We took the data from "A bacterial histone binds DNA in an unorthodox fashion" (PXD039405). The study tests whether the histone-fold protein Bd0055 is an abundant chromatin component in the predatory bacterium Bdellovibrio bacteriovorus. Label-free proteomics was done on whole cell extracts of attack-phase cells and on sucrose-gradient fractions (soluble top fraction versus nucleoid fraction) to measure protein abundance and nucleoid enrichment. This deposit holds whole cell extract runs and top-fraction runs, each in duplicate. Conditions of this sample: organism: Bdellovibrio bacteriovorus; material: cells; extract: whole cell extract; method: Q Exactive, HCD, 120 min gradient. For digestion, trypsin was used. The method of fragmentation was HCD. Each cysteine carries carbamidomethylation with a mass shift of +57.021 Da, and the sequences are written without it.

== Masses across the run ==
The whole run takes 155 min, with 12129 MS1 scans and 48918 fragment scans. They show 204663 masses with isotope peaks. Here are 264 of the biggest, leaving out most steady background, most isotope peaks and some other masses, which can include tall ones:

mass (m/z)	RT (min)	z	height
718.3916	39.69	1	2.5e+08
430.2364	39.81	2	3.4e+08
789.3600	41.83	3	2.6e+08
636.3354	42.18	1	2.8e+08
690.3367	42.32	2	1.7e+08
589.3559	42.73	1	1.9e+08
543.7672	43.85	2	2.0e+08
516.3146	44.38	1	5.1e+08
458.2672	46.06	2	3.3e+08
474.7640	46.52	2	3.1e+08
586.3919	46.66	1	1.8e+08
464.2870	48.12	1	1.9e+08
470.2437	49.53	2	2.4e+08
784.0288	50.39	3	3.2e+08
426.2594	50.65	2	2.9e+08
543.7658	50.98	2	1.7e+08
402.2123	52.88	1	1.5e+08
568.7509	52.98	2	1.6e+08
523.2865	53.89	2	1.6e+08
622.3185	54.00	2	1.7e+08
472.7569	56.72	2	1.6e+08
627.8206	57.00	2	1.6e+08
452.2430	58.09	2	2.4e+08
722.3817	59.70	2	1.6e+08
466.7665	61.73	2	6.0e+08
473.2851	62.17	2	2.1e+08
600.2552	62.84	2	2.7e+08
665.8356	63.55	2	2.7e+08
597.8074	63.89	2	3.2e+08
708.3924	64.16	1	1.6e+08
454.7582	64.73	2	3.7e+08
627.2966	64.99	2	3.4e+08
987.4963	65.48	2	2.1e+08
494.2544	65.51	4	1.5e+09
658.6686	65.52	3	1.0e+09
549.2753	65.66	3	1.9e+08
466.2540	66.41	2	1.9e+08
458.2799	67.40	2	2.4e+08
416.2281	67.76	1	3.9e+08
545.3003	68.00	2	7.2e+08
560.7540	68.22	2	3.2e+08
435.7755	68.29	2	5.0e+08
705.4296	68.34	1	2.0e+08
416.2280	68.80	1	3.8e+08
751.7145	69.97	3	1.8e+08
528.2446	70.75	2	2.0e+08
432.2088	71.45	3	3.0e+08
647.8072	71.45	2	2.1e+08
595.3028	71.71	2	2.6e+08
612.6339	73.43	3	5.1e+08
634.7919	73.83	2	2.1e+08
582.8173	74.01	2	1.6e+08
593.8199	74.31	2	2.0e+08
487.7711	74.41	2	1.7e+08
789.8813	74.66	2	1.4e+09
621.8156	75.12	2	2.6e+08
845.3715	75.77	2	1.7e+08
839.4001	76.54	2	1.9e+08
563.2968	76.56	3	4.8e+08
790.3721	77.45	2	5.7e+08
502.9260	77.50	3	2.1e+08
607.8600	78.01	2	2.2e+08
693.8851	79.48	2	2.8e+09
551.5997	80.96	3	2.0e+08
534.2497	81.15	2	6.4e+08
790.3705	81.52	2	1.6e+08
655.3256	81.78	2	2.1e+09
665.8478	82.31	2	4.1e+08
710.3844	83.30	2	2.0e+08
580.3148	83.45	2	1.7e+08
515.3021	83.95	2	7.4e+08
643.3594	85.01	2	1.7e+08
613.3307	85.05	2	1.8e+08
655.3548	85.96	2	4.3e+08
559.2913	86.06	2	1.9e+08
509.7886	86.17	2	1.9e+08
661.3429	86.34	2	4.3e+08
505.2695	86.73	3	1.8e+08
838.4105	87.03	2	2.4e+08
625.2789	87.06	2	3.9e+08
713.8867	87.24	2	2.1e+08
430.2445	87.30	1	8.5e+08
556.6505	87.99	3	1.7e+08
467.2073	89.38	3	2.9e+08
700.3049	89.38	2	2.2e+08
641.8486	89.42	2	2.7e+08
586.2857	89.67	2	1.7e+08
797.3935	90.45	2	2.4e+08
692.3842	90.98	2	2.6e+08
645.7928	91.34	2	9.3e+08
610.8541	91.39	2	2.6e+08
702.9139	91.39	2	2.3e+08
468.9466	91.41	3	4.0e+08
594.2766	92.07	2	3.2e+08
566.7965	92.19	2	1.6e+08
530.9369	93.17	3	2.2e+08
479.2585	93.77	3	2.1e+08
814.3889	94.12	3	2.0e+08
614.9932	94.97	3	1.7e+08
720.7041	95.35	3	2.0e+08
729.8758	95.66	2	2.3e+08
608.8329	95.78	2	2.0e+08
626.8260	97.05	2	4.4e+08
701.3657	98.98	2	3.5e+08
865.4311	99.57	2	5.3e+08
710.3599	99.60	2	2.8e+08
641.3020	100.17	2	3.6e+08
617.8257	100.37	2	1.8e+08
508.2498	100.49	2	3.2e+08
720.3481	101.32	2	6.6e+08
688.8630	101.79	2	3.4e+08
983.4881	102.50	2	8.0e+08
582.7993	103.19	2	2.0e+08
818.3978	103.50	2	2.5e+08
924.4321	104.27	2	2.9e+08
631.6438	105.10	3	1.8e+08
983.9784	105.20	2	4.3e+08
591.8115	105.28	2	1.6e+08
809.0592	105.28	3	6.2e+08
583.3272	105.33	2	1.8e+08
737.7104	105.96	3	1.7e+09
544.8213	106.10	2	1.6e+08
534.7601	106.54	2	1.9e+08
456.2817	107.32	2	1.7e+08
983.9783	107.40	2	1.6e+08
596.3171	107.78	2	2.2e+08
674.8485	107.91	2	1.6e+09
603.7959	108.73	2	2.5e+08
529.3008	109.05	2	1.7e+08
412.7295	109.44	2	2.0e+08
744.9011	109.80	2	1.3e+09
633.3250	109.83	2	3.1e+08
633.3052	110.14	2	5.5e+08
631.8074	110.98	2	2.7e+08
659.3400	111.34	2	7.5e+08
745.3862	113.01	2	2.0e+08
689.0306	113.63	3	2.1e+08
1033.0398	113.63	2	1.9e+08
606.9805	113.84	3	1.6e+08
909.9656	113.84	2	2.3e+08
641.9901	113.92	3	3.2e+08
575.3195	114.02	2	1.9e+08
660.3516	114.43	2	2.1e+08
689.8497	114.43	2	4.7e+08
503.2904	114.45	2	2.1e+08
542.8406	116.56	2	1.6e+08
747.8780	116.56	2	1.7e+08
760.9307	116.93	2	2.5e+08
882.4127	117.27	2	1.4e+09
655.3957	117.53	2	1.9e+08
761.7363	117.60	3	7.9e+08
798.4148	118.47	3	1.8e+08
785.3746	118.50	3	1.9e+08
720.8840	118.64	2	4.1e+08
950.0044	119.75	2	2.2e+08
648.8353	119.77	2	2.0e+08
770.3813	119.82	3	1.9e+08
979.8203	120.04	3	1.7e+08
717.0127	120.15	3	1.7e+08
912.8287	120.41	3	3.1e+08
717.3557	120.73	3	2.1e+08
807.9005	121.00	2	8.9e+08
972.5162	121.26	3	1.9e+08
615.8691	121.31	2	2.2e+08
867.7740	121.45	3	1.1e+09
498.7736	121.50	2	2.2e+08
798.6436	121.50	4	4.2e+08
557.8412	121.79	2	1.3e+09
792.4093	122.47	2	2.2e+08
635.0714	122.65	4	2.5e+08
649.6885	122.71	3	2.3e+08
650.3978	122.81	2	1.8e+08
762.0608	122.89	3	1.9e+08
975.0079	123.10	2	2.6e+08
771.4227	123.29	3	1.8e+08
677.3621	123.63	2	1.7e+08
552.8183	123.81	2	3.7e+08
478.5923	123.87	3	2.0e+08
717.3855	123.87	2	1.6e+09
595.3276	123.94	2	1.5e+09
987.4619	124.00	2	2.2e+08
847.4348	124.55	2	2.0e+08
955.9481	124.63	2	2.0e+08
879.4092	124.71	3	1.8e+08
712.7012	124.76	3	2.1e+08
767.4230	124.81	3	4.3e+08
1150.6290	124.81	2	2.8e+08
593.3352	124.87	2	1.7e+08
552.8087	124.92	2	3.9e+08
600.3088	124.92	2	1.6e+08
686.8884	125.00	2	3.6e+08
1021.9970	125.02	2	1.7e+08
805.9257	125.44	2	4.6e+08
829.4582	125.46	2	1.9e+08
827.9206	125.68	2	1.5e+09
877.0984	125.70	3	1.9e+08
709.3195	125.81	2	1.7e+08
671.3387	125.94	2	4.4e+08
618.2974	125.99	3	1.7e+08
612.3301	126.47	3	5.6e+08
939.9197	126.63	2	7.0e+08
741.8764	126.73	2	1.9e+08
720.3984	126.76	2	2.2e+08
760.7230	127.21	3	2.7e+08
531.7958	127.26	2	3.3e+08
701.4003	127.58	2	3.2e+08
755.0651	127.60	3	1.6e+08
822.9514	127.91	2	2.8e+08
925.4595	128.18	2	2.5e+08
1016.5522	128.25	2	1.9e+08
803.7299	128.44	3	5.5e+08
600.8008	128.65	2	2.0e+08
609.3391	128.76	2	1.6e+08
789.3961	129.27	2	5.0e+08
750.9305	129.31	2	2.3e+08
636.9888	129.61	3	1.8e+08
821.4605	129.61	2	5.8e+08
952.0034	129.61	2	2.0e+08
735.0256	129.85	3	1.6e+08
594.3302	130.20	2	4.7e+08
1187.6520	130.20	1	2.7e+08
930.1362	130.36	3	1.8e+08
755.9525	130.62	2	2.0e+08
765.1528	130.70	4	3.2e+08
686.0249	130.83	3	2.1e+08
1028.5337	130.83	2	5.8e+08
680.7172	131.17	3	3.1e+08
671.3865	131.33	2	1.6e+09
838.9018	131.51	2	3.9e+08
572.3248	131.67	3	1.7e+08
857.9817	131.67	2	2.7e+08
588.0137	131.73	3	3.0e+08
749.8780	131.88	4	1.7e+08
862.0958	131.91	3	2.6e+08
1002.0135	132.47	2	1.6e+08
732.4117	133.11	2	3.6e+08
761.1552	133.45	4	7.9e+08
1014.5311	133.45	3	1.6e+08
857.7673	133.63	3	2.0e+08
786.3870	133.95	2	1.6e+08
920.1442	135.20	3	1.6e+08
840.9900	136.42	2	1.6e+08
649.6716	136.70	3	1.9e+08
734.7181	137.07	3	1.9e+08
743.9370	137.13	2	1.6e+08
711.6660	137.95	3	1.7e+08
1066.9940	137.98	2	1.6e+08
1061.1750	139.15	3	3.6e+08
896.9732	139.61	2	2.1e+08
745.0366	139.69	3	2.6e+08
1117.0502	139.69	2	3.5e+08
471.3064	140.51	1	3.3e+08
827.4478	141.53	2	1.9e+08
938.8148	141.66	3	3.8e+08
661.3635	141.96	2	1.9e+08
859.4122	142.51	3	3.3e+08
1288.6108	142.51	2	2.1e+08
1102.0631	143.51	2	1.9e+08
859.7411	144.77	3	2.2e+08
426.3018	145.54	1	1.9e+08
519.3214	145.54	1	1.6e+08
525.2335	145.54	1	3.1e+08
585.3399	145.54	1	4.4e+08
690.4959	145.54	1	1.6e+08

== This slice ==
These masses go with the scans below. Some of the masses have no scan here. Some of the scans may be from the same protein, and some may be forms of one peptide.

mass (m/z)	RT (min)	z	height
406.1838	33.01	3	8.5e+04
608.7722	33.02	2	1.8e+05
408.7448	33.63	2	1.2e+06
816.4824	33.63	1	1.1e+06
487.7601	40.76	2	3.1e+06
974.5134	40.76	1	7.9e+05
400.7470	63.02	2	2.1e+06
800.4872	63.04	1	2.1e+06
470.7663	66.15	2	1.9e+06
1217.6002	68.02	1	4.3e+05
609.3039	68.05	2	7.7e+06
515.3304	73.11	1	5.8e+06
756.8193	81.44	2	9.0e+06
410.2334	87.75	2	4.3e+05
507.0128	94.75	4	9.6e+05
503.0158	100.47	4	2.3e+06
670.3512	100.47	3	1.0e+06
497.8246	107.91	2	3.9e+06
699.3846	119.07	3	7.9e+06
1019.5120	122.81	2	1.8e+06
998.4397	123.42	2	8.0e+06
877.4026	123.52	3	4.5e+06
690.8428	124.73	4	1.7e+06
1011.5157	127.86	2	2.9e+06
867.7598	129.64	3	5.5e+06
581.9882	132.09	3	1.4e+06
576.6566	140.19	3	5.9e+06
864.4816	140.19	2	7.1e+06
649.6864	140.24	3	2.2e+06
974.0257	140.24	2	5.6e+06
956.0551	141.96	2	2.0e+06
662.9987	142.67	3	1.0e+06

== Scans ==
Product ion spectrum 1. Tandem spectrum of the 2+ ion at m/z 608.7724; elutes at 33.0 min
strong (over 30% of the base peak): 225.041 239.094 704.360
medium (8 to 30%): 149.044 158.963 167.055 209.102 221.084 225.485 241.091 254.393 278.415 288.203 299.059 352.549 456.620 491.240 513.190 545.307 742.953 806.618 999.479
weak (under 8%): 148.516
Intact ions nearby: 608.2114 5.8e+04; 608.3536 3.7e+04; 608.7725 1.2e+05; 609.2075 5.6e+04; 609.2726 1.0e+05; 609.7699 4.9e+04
Ions assigned:
mz,ion
288.203,y2 +IR
704.360,y6
999.479,y9 +TGH
513.190,b5
491.240,y9-H2O++
Best match: GCTGHSEAEIR
Estimated confidence: 90%
Could also be: -
From: Putative dimethyladenosine transferase (Bd0447, Q6MQL8)

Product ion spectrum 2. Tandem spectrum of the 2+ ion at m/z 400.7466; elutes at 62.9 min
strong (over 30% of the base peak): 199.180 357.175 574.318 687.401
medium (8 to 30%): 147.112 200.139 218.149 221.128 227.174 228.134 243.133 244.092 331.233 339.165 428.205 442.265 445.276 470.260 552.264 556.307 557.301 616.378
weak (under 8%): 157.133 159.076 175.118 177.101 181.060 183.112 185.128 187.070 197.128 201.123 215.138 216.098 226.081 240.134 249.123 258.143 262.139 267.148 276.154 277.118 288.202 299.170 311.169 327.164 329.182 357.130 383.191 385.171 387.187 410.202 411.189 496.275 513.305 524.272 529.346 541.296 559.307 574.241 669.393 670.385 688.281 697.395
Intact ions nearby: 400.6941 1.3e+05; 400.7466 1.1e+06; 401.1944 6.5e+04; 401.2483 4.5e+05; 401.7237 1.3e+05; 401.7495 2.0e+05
Ions assigned:
mz,ion
147.112,y1 +K
218.149,y2 +A
331.233,y3 +L
445.276,y4 +N
574.318,y5 +E
687.401,y6 +L
227.174,b2 +IL
470.260,b4 +EN
200.139,y2-H2O
201.123,y2-NH3
556.307,y5-H2O
669.393,y6-H2O
199.180,a2
442.265,a4
157.133,internal-LA-CO
185.128,internal-LA
215.138,internal-LE-CO
216.098,internal-EN-CO
226.081,internal-EN-H2O
228.134,internal-NL
243.133,internal-LE
244.092,internal-EN
299.170,internal-NLA
339.165,internal-LEN-H2O
357.175,internal-LEN
Best match: ILENLAK
Estimated confidence: 99%
Could also be: -
From: Ppx protein (ppx, Q6MP50)

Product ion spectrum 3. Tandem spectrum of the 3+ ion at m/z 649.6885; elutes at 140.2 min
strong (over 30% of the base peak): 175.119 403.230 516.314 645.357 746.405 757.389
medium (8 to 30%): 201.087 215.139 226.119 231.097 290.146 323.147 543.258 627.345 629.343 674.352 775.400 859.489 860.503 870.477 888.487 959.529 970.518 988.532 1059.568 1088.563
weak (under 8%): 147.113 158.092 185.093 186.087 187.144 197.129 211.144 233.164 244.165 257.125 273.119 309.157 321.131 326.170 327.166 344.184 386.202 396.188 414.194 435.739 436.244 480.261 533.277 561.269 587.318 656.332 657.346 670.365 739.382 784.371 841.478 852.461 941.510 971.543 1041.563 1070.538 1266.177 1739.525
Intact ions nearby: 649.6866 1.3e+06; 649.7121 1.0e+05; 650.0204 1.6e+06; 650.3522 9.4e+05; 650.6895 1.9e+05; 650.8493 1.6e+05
Ions assigned:
mz,ion
175.119,y1 +R
290.146,y2 +D
403.230,y3 +I
516.314,y4 +I
645.357,y5 +E
746.405,y6 +T
859.489,y7 +L
988.532,y8 +E
1059.568,y9 +A
185.093,b2 +SP
561.269,b5 +QTF
674.352,b6 +L
775.400,b7 +T
888.487,b8 +L
959.529,b9 +A
1088.563,b10 +E
158.092,y1-NH3
273.119,y2-NH3
386.202,y3-NH3
627.345,y5-H2O
841.478,y7-H2O
970.518,y8-H2O
1041.563,y9-H2O
396.188,b4-H2O
543.258,b5-H2O
757.389,b7-H2O
870.477,b8-H2O
941.510,b9-H2O
187.144,internal-LT-CO
197.129,internal-LT-H2O
201.087,internal-AE
215.139,internal-LT
226.119,internal-PQ
231.097,internal-TE
309.157,internal-PQT-H2O
326.170,internal-ELT-H2O
327.166,internal-PQT
344.184,internal-ELT
587.318,internal-PQTFL
Best match: SPQTFLTLAELTEIIDR
Estimated confidence: 99%
Could also be: -
From: Ppx protein (ppx, Q6MP50)

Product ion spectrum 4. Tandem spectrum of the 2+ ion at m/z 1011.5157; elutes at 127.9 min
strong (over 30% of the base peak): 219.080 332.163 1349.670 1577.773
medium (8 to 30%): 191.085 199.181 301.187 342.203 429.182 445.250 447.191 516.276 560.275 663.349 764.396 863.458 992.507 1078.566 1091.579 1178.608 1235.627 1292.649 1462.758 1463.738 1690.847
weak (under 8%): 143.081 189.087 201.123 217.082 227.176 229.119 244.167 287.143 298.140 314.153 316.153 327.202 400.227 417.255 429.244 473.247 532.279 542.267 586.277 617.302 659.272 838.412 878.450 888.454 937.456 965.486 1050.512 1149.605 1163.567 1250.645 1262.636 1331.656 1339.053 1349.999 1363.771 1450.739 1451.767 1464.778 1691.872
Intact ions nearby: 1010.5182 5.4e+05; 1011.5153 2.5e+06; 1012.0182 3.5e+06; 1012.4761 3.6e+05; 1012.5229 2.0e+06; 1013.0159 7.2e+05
Ions assigned:
mz,ion
244.167,y2 +PK
301.187,y3 +G
429.244,y4 +Q
516.276,y5 +S
663.349,y6 +F
764.396,y7 +T
863.458,y8 +V
992.507,y9 +E
1091.579,y10 +V
1178.608,y11 +S
1235.627,y12 +G
1292.649,y13 +G
1349.670,y14 +G
1462.758,y15 +I
1577.773,y16 +D
1690.847,y17 +I
219.080,b2 +SM
332.163,b3 +L
445.250,b4 +I
560.275,b5 +D
1331.656,y14-H2O
314.153,b3-H2O
542.267,b5-H2O
191.085,a2
417.255,a4
532.279,a5
199.181,internal-LI-CO
201.123,internal-VT
227.176,internal-LI
229.119,internal-ID
298.140,internal-SVE-H2O
316.153,internal-SVE
342.203,internal-LID
Best match: SMLIDIGGGSVEVTFSQGPK
Estimated confidence: 99%
Could also be: -
From: Ppx protein (ppx, Q6MP50)

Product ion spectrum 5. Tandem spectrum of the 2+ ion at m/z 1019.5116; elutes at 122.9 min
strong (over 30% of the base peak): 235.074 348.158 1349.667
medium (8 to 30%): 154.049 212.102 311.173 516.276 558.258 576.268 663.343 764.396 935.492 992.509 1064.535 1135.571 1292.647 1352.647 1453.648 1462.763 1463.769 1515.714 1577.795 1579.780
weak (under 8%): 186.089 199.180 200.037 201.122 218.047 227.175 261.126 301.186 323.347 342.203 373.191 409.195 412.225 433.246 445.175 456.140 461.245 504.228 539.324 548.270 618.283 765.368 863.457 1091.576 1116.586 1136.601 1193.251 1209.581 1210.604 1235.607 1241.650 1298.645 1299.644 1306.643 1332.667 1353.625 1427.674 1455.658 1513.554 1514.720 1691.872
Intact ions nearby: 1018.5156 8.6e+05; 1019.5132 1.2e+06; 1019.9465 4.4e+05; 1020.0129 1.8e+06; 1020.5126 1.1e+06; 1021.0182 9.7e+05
Against scan 4, the neutral mass is about 15.99 Da heavier. Shared peaks include that scan's y8, y9, y10, y12, y13, y14, y15 and y16. Shifted by that mass: scan 4's b2 to 235.074, b3 to 348.158, b4 to 461.245, b5 to 576.268.
Ions assigned:
mz,ion
301.186,y3 +GPK
516.276,y5 +SQ
663.343,y6 +F
764.396,y7 +T
863.457,y8 +V
992.509,y9 +E
1091.576,y10 +V
1235.607,y12 +GS
1292.647,y13 +G
1349.667,y14 +G
1462.763,y15 +I
1577.795,y16 +D
235.074,b2 +SM(ox)
348.158,b3 +L
461.245,b4 +I
576.268,b5 +D
412.225,y4-NH3
1332.667,y14-NH3
558.258,b5-H2O
433.246,a4
548.270,a5
186.089,internal-QG
199.180,internal-LI-CO
201.122,internal-VT
227.175,internal-LI
261.126,internal-M(ox)L
342.203,internal-LID
1463.769,y15 13C
Best match: SM(ox)LIDIGGGSVEVTFSQGPK
Estimated confidence: 99%
Could also be: -
From: Ppx protein (ppx, Q6MP50)

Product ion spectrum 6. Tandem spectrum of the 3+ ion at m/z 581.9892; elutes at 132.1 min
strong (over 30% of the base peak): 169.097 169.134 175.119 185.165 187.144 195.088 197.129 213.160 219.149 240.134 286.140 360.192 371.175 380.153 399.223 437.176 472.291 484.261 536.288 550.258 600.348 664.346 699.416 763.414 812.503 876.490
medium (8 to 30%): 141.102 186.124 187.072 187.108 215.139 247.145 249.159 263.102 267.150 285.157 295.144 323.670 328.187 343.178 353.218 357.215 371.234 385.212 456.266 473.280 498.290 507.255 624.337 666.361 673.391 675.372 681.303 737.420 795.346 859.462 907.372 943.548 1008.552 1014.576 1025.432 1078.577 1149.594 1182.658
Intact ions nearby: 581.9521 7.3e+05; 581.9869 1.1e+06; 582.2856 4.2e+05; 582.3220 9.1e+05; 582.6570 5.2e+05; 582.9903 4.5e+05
Ions assigned:
mz,ion
175.119,y1 +R
536.288,y4 +TIM(ox)
664.346,y5 +Q
763.414,y6 +V
876.490,y7 +L
1078.577,y9 +AM
187.072,b2 +AD
286.140,b3 +V
399.223,b4 +I
498.290,b5 +V
737.420,b8 +PAA
472.291,y4-CH4SO
600.348,y5-CH4SO
323.670,y5-H2O++
699.416,y6-CH4SO
812.503,y7-CH4SO
1014.576,y9-CH4SO
240.134,internal-PAA
328.187,internal-DVI
371.175,internal-PAAM
484.261,internal-PAAML
Best match: ADVIVPAAMLVQTIM(ox)R
Estimated confidence: 99%
Could also be: -
From: Ppx protein (ppx, Q6MP50)

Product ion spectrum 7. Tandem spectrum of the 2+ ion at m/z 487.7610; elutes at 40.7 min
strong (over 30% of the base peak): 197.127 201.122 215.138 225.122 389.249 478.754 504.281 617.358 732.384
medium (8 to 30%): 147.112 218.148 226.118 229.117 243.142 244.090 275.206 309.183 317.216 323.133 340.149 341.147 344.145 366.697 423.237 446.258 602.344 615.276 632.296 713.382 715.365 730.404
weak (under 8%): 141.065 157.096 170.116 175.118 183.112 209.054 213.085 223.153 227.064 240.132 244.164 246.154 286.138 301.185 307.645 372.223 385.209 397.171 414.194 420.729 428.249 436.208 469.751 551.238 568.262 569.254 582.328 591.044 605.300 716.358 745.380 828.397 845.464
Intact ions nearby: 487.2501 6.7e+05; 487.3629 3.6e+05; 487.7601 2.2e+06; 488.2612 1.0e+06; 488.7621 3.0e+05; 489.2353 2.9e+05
Ions assigned:
mz,ion
147.112,y1 +K
275.206,y2 +K
389.249,y3 +N
617.358,y5 +LD
309.183,y5++
732.384,y6 +D
366.697,y6++
845.464,y7 +L
423.237,y7++
828.397,b7
372.223,y3-NH3
225.122,b2-H2O
340.149,b3-H2O
568.262,b5-H2O
215.138,a2
478.754,precursor-H2O++
201.122,internal-LD-CO
229.117,internal-LD
243.142,internal-NK
344.145,internal-DLD
Best match: ELDLDNKK
Estimated confidence: 99%
Could also be: -
From: Ppx protein (ppx, Q6MP50)
Probable co-eluting peptide: DQQGVEVAK (2+), giving y2 218.148, b2 244.090, y3 317.216, y4 446.258, y6 602.344, y7 730.404

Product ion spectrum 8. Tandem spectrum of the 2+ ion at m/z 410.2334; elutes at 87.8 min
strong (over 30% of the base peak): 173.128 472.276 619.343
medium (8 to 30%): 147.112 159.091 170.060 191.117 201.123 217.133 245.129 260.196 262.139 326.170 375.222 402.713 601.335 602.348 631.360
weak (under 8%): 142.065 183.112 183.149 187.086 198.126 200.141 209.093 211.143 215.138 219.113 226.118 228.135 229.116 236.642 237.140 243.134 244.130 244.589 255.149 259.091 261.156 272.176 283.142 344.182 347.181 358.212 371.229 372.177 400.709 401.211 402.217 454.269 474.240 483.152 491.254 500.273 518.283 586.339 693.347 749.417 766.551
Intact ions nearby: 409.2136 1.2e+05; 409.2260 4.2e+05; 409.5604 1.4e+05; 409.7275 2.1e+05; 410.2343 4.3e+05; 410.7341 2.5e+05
Ions assigned:
mz,ion
147.112,y1 +K
262.139,y2 +D
375.222,y3 +I
472.276,y4 +P
236.642,y4++
619.343,y5 +F
201.123,b2 +SI
244.130,y2-H2O
454.269,y4-H2O
601.335,y5-H2O
183.112,b2-H2O
173.128,a2
183.149,internal-PI-CO
211.143,internal-PI
217.133,internal-FP-CO
229.116,internal-ID
245.129,internal-FP
326.170,internal-PID
358.212,internal-IFP
Best match: SIFPIDK
Estimated confidence: 98%
Could also be: -
From: L-lysine 6-monooxygenase (Bd1573, Q6MMQ3)

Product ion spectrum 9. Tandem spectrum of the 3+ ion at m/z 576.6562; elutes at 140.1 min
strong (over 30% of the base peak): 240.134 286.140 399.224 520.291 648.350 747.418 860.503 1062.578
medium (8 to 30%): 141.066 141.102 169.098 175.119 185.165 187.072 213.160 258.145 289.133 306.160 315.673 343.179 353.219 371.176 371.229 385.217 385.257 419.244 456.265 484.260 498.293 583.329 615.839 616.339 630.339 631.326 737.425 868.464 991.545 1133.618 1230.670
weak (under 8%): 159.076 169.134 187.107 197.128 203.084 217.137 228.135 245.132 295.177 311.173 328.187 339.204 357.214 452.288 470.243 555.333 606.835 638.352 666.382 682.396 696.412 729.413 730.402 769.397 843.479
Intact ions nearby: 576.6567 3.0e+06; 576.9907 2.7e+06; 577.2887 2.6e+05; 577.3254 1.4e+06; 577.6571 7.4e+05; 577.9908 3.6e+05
Against scan 6, the neutral mass is about 16.00 Da lighter. The peaks in common include scan 6's b2, b3, b4, b5, b8 and y1. Moved by the same mass: scan 6's y4 to 520.291, y5 to 648.350, y6 to 747.418, y7 to 860.503, y9 to 1062.578.
Ions assigned:
mz,ion
175.119,y1 +R
306.160,y2 +M
419.244,y3 +I
520.291,y4 +T
648.350,y5 +Q
747.418,y6 +V
860.503,y7 +L
991.545,y8 +M
1062.578,y9 +A
1133.618,y10 +A
1230.670,y11 +P
615.839,y11++
187.072,b2 +AD
286.140,b3 +V
399.224,b4 +I
498.293,b5 +V
666.382,b7 +PA
737.425,b8 +A
868.464,b9 +M
289.133,y2-NH3
630.339,y5-H2O
631.326,y5-NH3
315.673,y5-H2O++
729.413,y6-H2O
843.479,y7-NH3
606.835,y11-H2O++
159.076,a2
258.145,a3
371.229,a4
141.102,internal-PA-CO
169.098,internal-PA
169.134,internal-VP-CO
185.165,internal-VI-CO
197.128,internal-VP
203.084,internal-AM
213.160,internal-VI
217.137,internal-ML-CO
228.135,internal-VQ
240.134,internal-PAA
245.132,internal-ML
328.187,internal-DVI
339.204,internal-VPAA
371.176,internal-PAAM
484.260,internal-PAAML
583.329,internal-PAAMLV
616.339,y11++ 13C
Best match: ADVIVPAAMLVQTIMR
Estimated confidence: 99%
Could also be: -
From: Ppx protein (ppx, Q6MP50)

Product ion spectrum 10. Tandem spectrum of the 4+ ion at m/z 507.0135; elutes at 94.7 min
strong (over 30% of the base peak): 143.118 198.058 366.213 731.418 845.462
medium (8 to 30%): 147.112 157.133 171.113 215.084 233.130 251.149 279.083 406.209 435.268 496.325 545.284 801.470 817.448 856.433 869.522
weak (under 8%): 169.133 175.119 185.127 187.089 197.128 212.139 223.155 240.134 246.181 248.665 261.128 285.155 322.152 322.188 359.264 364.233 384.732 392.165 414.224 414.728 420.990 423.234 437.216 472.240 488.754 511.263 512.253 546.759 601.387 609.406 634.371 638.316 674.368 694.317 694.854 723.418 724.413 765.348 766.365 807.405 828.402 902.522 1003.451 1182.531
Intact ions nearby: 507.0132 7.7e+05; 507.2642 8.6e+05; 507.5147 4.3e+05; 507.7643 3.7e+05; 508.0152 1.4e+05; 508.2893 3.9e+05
Ions assigned:
mz,ion
147.112,y1 +K
246.181,y2 +V
359.264,y3 +I
496.325,y4 +H
248.665,y4++
609.406,y5 +L
869.522,y7 +PY
435.268,y7++
724.413,y12++
817.448,y14++ +AD
545.284,y14+++
279.083,b2 +MM(ox)
392.165,b3 +I
765.348,b13++
215.084,b2-CH4SO
364.233,internal-LHI
437.216,internal-ADIH
511.263,internal-PYLH
723.418,internal-PYLHIV
Best match: MM(ox)IADIHEQAPYLHIVK
Estimated confidence: 60%
Could also be: M(ox)MIADIHEQAPYLHIVK, 40%
Too few site-determining ions to place the modification firmly.
From: Ppx protein (ppx, Q6MP50)

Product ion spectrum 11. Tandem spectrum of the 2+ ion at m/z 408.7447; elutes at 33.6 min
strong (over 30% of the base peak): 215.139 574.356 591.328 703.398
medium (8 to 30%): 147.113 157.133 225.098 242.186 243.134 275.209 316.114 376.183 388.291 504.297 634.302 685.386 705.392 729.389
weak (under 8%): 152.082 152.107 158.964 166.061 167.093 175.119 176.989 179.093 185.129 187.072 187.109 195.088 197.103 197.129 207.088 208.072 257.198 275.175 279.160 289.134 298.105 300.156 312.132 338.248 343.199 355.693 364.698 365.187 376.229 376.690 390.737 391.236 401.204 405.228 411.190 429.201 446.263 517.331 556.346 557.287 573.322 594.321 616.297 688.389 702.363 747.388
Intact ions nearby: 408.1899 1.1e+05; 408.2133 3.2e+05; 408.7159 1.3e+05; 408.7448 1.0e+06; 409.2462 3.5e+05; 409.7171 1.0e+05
Ions assigned:
mz,ion
147.113,y1 +K
275.209,y2 +K
388.291,y3 +L
517.331,y4 +E
574.356,y5 +G
703.398,y6 +E
243.134,b2 +LE
300.156,b3 +G
429.201,b4 +E
257.198,y2-H2O
556.346,y5-H2O
685.386,y6-H2O
343.199,y6-H2O++
411.190,b4-H2O
215.139,a2
401.204,a4
187.072,internal-EG
242.186,internal-LK
298.105,internal-EGE-H2O
316.114,internal-EGE
Best match: LEGELKK
Estimated confidence: 90%
Could also be: IEGELKK, 10%
Mass alone cannot separate the I and L versions.
From: Uncharacterized protein (Bd2737, Q6MJN5)

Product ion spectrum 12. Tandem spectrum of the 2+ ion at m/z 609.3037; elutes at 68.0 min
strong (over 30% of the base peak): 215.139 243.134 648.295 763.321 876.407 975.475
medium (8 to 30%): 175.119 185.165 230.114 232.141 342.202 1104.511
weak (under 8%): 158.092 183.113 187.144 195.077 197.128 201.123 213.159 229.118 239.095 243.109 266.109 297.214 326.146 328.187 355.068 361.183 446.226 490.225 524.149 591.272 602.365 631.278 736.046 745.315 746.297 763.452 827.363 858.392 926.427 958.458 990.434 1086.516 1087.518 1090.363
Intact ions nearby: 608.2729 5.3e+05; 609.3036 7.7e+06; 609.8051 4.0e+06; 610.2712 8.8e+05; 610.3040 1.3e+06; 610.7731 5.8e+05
Ions assigned:
mz,ion
175.119,y1 +R
232.141,y2 +G
361.183,y3 +E
490.225,y4 +E
591.272,y5 +T
648.295,y6 +G
763.321,y7 +D
876.407,y8 +I
975.475,y9 +V
1104.511,y10 +E
243.134,b2 +IE
342.202,b3 +V
158.092,y1-NH3
745.315,y7-H2O
746.297,y7-NH3
858.392,y8-H2O
215.139,a2
185.165,internal-VI-CO
201.123,internal-EV-CO
213.159,internal-VI
229.118,internal-EV
328.187,internal-VID
Best match: IEVIDGTEEGR
Estimated confidence: 99%
Could also be: -
From: Ppx protein (ppx, Q6MP50)

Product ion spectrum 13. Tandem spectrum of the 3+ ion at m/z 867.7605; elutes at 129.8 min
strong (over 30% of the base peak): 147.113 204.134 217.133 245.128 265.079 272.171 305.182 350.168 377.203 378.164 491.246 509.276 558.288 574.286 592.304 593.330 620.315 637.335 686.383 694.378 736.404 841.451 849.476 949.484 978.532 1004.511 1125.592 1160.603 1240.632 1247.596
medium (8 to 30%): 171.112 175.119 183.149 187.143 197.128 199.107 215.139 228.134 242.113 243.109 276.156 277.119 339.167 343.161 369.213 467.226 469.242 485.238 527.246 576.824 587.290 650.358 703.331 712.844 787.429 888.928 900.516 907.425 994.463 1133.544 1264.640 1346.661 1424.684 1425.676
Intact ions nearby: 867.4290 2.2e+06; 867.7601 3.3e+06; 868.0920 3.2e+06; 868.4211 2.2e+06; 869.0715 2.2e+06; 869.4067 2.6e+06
Ions assigned:
mz,ion
147.113,y1 +K
593.330,y5
694.378,y6 +T
841.451,y7 +F
1004.511,y8 +Y
1133.544,y9 +E
1247.596,y10 +N
1346.661,y11 +V
243.109,b2 +QN
485.238,b4 +LE
339.167,b3-NH3
467.226,b4-H2O
907.425,b8-NH3
343.161,internal-LDN
350.168,internal-SYV
527.246,internal-PLDNS
Best match: QNLEPLDNSPFVNEYFTPSYVK
Estimated confidence: 90%
Could also be: -
From: L-lysine 6-monooxygenase (Bd1573, Q6MMQ3)

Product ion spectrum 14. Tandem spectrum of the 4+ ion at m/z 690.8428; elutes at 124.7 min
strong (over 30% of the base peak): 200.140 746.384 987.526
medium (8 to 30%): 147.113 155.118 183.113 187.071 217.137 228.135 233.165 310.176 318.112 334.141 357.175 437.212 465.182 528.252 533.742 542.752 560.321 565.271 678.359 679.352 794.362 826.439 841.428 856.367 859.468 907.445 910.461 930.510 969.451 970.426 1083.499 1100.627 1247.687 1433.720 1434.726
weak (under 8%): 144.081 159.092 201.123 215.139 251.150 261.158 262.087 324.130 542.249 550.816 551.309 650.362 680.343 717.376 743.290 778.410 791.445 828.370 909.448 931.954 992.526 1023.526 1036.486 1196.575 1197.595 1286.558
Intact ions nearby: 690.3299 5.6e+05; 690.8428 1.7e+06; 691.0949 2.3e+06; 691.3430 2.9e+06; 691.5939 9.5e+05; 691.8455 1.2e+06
Ions assigned:
mz,ion
147.113,y1 +K
310.176,y2 +Y
560.321,y4 +HI
746.384,y6 +GE
859.468,y7 +L
930.510,y8 +A
987.526,y9 +G
1100.627,y10 +I
550.816,y10++
1247.687,y11 +F
717.376,y13++ +GE
228.135,b2 +NL
856.367,b7
1083.499,b9 +NI
542.249,b9++
1196.575,b10 +I
1036.486,b19++
680.343,y12-NH3++
533.742,b9-NH3++
200.140,a2
828.370,a7
187.071,internal-GE
215.139,internal-LT
233.165,internal-FI-CO
251.150,internal-HI
261.158,internal-FI
262.087,internal-M(ox)N
318.112,internal-MGE
324.130,internal-GEH
334.141,internal-GEF
437.212,internal-LGEH
465.182,internal-MGEF
Best match: NLTENHM(ox)NIIMGEFIGALGEHIYK
Estimated confidence: 98%
Could also be: -
From: Ppx protein (ppx, Q6MP50)

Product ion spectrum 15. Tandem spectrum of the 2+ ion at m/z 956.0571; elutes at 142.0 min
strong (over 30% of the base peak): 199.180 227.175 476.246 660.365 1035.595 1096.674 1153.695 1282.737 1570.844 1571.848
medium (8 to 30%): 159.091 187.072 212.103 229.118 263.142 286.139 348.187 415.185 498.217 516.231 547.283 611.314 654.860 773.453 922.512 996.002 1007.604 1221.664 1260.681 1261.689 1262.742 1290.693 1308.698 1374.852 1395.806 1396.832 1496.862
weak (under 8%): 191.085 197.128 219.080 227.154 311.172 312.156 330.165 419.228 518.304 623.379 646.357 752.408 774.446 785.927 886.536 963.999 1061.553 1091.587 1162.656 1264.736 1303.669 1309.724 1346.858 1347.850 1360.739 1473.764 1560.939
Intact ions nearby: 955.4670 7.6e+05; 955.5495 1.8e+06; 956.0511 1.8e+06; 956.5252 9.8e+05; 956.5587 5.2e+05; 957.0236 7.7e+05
Ions assigned:
mz,ion
263.142,y2 +ML
1260.681,y11
1570.844,y14 +PNV
785.927,y14++
227.175,b2 +IL
1374.852,b13
1560.939,b14 +W
199.180,a2
1346.858,a13
286.139,internal-DGL
311.172,internal-PNV
159.091,immonium W
1261.689,y11 13C
1347.850,a13 13C
1571.848,y14 13C
Best match: ILIPNVGLRDGLIWSML picked at isotope +1
Estimated confidence: 60%
Could also be: none of these, 40%
From: Ppx protein (ppx, Q6MP50), if the peptide is right

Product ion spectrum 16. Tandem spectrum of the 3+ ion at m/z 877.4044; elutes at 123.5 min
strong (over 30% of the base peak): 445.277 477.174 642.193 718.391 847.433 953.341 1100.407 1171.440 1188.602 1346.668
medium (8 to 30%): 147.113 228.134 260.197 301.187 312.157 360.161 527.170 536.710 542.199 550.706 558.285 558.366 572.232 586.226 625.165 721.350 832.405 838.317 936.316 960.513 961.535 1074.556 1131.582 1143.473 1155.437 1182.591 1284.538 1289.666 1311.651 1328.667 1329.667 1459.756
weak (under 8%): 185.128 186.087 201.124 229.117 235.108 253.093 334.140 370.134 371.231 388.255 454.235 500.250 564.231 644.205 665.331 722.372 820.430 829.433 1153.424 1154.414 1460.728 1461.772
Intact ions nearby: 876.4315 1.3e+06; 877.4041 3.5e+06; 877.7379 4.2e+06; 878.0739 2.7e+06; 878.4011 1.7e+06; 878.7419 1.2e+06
Ions assigned:
mz,ion
147.113,y1 +K
260.197,y2 +L
388.255,y3 +Q
445.277,y4 +G
558.366,y5 +L
718.391,y6 +C
847.433,y7 +E
960.513,y8 +L
1074.556,y9 +N
1131.582,y10 +G
1188.602,y11 +G
1289.666,y12 +T
1346.668,y13 +G
1459.756,y14 +I
527.170,b4
642.193,b5 +D
838.317,b7 +PV
953.341,b8 +D
477.174,b8++
1100.407,b9 +F
550.706,b9++
1171.440,b10 +A
586.226,b10++
1284.538,b11 +I
371.231,y3-NH3
829.433,y7-H2O
1328.667,y13-H2O
665.331,y13-NH3++
625.165,b5-NH3
936.316,b8-NH3
542.199,b9-NH3++
1153.424,b10-H2O
1154.414,b10-NH3
185.128,internal-AI
186.087,internal-GQ
228.134,internal-NL
253.093,internal-DH
312.157,internal-DPV
334.140,internal-DFA
1329.667,y13-H2O 13C
Best match: NCDHDPVDFAIGTGGNLECLGQLK
Estimated confidence: 99%
Could also be: -
From: Ppx protein (ppx, Q6MP50)

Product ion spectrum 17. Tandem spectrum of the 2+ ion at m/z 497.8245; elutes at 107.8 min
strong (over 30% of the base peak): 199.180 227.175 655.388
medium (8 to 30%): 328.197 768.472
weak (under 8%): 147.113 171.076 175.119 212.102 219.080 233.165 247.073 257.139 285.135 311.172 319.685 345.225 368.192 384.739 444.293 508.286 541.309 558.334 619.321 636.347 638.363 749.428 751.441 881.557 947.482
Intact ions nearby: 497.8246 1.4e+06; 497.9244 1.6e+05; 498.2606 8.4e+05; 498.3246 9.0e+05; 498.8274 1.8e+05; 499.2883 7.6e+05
Ions assigned:
mz,ion
175.119,y1 +R
345.225,y3 +GL
444.293,y4 +V
558.334,y5 +N
655.388,y6 +P
328.197,y6++
768.472,y7 +I
384.739,y7++
881.557,y8 +L
227.175,b2 +IL
541.309,y5-NH3
638.363,y6-NH3
319.685,y6-NH3++
751.441,y7-NH3
199.180,a2
212.102,internal-PN
311.172,internal-PNV
368.192,internal-PNVG
Best match: ILIPNVGLR
Estimated confidence: 99%
Could also be: -
From: Ppx protein (ppx, Q6MP50)

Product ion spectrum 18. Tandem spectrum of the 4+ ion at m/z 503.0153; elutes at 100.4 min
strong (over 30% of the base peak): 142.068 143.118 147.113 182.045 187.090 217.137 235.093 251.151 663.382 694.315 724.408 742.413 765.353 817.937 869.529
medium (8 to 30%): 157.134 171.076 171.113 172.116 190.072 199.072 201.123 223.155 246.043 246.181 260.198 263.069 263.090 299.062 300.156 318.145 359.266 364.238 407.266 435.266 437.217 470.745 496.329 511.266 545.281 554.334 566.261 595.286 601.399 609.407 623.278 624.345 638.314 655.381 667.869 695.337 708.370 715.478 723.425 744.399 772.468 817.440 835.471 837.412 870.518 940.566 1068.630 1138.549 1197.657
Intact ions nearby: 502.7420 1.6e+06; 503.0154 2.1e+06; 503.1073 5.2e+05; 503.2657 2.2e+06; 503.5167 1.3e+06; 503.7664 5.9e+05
Ions assigned:
mz,ion
147.113,y1 +K
246.181,y2 +V
359.266,y3 +I
496.329,y4 +H
609.407,y5 +L
772.468,y6 +Y
869.529,y7 +P
435.266,y7++
940.566,y8 +A
1068.630,y9 +Q
1197.657,y10 +E
667.869,y11++ +H
724.408,y12++ +I
817.440,y14++ +AD
263.090,b2 +MM
235.093,a2
300.156,internal-IAD
364.238,internal-LHI
437.217,internal-ADIH
511.266,internal-PYLH
723.425,internal-PYLHIV
817.937,y14++ 13C
Best match: MMIADIHEQAPYLHIVK
Estimated confidence: 99%
Could also be: -
From: Ppx protein (ppx, Q6MP50)
Probable co-eluting peptide: DM(ox)STFFIK (2+), giving y2 260.198, b2 263.069, y3 407.266, y4 554.334, y5 655.381, y6 742.413

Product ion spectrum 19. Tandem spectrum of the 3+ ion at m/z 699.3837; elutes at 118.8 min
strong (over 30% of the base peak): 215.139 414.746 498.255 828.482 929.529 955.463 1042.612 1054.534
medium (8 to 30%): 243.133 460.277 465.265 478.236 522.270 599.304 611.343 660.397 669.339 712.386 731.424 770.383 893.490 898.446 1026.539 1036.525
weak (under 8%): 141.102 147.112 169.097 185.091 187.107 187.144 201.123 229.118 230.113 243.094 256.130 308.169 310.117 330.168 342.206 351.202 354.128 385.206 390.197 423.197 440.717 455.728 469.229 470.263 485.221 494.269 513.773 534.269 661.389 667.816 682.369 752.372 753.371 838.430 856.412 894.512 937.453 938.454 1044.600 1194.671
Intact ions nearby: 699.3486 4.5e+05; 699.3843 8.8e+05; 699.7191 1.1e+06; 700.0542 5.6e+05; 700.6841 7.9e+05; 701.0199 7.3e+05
Ions assigned:
mz,ion
147.112,y1 +K
460.277,y4 +EIA
660.397,y6 +SL
731.424,y7 +A
828.482,y8 +P
414.746,y8++
929.529,y9 +T
465.265,y9++
1042.612,y10 +I
308.169,b3 +LGH
423.197,b4 +D
522.270,b5 +V
669.339,b6 +F
770.383,b7 +T
898.446,b8 +Q
955.463,b9 +G
478.236,b9++
1054.534,b10 +V
201.123,y2-NH3
752.372,b7-H2O
440.717,b8-H2O++
937.453,b9-H2O
938.454,b9-NH3
469.229,b9-H2O++
1036.525,b10-H2O
494.269,a5
1026.539,a10
141.102,internal-PA-CO
169.097,internal-PA
187.144,internal-IT-CO
215.139,internal-IT
230.113,internal-TQ
243.133,internal-LE
256.130,internal-PAS
330.168,internal-SLE
498.255,internal-PASLE
611.343,internal-PASLEI
Best match: LGHDVFTQGVITPASLEIAK
Estimated confidence: 99%
Could also be: -
From: Ppx protein (ppx, Q6MP50)

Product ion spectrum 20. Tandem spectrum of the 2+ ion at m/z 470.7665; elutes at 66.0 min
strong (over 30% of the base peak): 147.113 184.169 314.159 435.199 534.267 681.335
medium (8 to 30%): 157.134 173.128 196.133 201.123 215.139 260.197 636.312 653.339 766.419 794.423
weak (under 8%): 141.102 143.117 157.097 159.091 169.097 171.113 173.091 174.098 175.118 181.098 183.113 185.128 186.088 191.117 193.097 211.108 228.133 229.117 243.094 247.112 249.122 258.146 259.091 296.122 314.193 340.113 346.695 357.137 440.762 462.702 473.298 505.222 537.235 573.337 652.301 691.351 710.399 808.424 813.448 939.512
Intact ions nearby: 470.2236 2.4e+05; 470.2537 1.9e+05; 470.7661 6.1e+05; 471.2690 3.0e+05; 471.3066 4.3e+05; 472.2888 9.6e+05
Ions assigned:
mz,ion
147.113,y1 +K
260.197,y2 +L
435.199,b3 +RYD
534.267,b4 +V
681.335,b5 +F
794.423,b6 +L
766.419,y6-H2O
653.339,a5
Best match: RYDVFLK
Estimated confidence: 80%
Could also be: none of these, 20%
From: Uncharacterized protein (Bd2737, Q6MJN5), if the peptide is right

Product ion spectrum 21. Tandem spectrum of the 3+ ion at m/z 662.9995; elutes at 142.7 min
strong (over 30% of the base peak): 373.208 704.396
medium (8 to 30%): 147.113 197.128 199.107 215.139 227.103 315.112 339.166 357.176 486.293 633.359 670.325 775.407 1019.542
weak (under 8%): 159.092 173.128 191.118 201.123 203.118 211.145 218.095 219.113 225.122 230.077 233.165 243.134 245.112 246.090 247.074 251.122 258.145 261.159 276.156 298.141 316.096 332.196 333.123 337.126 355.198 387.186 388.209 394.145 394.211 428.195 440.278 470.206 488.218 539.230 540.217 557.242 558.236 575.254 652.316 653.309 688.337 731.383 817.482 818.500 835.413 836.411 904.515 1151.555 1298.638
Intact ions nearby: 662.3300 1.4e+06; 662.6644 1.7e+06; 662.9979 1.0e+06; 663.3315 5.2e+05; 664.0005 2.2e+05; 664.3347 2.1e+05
Ions assigned:
mz,ion
147.113,y1 +K
276.156,y2 +E
373.208,y3 +P
486.293,y4 +L
633.359,y5 +F
704.396,y6 +A
817.482,y7 +L
904.515,y8 +S
1019.542,y9 +D
243.134,b2 +EI
357.176,b3 +N
488.218,b4 +M
575.254,b5 +S
688.337,b6 +L
258.145,y2-H2O
355.198,y3-H2O
225.122,b2-H2O
339.166,b3-H2O
470.206,b4-H2O
557.242,b5-H2O
670.325,b6-H2O
215.139,a2
173.128,internal-SL-CO
191.118,internal-AF-CO
199.107,internal-PE-CO
201.123,internal-SL
211.145,internal-LP
218.095,internal-NM-CO
219.113,internal-AF
227.103,internal-PE
233.165,internal-LF-CO
246.090,internal-NM
247.074,internal-MD
261.159,internal-LF
315.112,internal-NMS-H2O
332.196,internal-LAF
333.123,internal-NMS
387.186,internal-DSLA
394.145,internal-FMD
Best match: EINMSLFMDSLAFLPEK picked at isotope +2
Estimated confidence: 99%
Could also be: -
From: Uncharacterized protein (Bd2737, Q6MJN5)

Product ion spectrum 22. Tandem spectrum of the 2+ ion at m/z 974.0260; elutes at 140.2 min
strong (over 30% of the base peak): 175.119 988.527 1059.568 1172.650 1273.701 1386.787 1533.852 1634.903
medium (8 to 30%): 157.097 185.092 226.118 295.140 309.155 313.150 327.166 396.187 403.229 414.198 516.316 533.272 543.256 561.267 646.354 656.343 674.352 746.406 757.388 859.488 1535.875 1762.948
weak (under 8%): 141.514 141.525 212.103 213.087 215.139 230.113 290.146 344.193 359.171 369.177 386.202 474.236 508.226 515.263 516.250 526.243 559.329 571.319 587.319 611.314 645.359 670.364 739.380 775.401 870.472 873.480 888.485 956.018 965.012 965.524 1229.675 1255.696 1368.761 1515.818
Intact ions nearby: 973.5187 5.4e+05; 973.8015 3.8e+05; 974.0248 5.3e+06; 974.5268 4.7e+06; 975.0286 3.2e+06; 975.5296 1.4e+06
Same neutral mass as scan 3, in a different charge state and at about the same time. The peaks in common include that scan's y2, y3, y4, y5, y6, y7, y8 and y9.
Ions assigned:
mz,ion
175.119,y1 +R
290.146,y2 +D
403.229,y3 +I
516.316,y4 +I
645.359,y5 +E
746.406,y6 +T
859.488,y7 +L
988.527,y8 +E
1059.568,y9 +A
1172.650,y10 +L
1273.701,y11 +T
1386.787,y12 +L
1533.852,y13 +F
1634.903,y14 +T
1762.948,y15 +Q
185.092,b2 +SP
313.150,b3 +Q
414.198,b4 +T
561.267,b5 +F
674.352,b6 +L
775.401,b7 +T
888.485,b8 +L
386.202,y3-NH3
1255.696,y11-H2O
1368.761,y12-H2O
295.140,b3-H2O
396.187,b4-H2O
543.256,b5-H2O
656.343,b6-H2O
757.388,b7-H2O
870.472,b8-H2O
157.097,a2
533.272,a5
646.354,a6
965.012,precursor-H2O++
212.103,internal-QT-H2O
215.139,internal-LT
226.118,internal-PQ
230.113,internal-QT
309.155,internal-PQT-H2O
327.166,internal-PQT
474.236,internal-PQTF
587.319,internal-PQTFL
Best match: SPQTFLTLAELTEIIDR
Estimated confidence: 99%
Could also be: -
From: Ppx protein (ppx, Q6MP50)

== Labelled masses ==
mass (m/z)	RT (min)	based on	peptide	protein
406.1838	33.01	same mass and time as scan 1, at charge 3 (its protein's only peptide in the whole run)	GCTGHSEAEIR	Putative dimethyladenosine transferase (Q6MQL8) (rests on one peptide)
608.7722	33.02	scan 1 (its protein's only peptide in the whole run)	GCTGHSEAEIR	Putative dimethyladenosine transferase (Q6MQL8) (rests on one peptide)
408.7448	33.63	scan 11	LEGELKK	Uncharacterized protein (Q6MJN5)
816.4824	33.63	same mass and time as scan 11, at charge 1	LEGELKK	Uncharacterized protein (Q6MJN5)
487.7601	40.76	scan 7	ELDLDNKK	ppx
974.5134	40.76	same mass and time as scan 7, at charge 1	ELDLDNKK	ppx
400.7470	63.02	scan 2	ILENLAK	ppx
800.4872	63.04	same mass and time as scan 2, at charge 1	ILENLAK	ppx
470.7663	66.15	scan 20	RYDVFLK (uncertain)	Uncharacterized protein (Q6MJN5), if the peptide is right
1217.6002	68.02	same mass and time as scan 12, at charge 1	IEVIDGTEEGR	ppx
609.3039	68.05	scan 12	IEVIDGTEEGR	ppx
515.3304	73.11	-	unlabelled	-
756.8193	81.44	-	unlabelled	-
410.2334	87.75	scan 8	SIFPIDK	L-lysine 6-monooxygenase (Q6MMQ3)
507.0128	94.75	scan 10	MM(ox)IADIHEQAPYLHIVK (site uncertain)	ppx
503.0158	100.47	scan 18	MMIADIHEQAPYLHIVK	ppx
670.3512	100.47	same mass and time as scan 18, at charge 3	MMIADIHEQAPYLHIVK	ppx
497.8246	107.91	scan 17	ILIPNVGLR	ppx
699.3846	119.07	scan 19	LGHDVFTQGVITPASLEIAK	ppx
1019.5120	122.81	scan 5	SM(ox)LIDIGGGSVEVTFSQGPK	ppx
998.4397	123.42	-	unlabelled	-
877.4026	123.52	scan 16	NCDHDPVDFAIGTGGNLECLGQLK	ppx
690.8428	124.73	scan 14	NLTENHM(ox)NIIMGEFIGALGEHIYK	ppx
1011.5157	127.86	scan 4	SMLIDIGGGSVEVTFSQGPK	ppx
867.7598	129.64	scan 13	QNLEPLDNSPFVNEYFTPSYVK	L-lysine 6-monooxygenase (Q6MMQ3)
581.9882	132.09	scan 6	ADVIVPAAMLVQTIM(ox)R	ppx
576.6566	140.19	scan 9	ADVIVPAAMLVQTIMR	ppx
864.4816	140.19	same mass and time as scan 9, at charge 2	ADVIVPAAMLVQTIMR	ppx
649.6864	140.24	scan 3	SPQTFLTLAELTEIIDR	ppx
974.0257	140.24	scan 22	SPQTFLTLAELTEIIDR	ppx
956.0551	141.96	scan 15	ILIPNVGLRDGLIWSML picked at isotope +1 (uncertain)	ppx, if the peptide is right
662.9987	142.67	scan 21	EINMSLFMDSLAFLPEK picked at isotope +2	Uncharacterized protein (Q6MJN5)

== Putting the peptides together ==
- Scans 2, 3, 4, 5, 6, 7, 9, 10, 12, 14, 16, 17, 18, 19 and 22: 11 peptides of Ppx protein (ppx, Q6MP50). These scans cover residues 32-48, 56-75, 122-132, 141-168, 182-188, 190-237, 244-260, 280-295 and 302-310 of its 318 residues. Scan 15 may belong here too.
- Scans 8 and 13: 2 peptides of L-lysine 6-monooxygenase (Bd1573, Q6MMQ3). These scans cover residues 220-241 and 410-416 of its 425 residues.
- Scans 11 and 21: 2 peptides of Uncharacterized protein (Bd2737, Q6MJN5). These scans cover residues 27-33 and 66-82 of its 125 residues. Scan 20 may belong here too.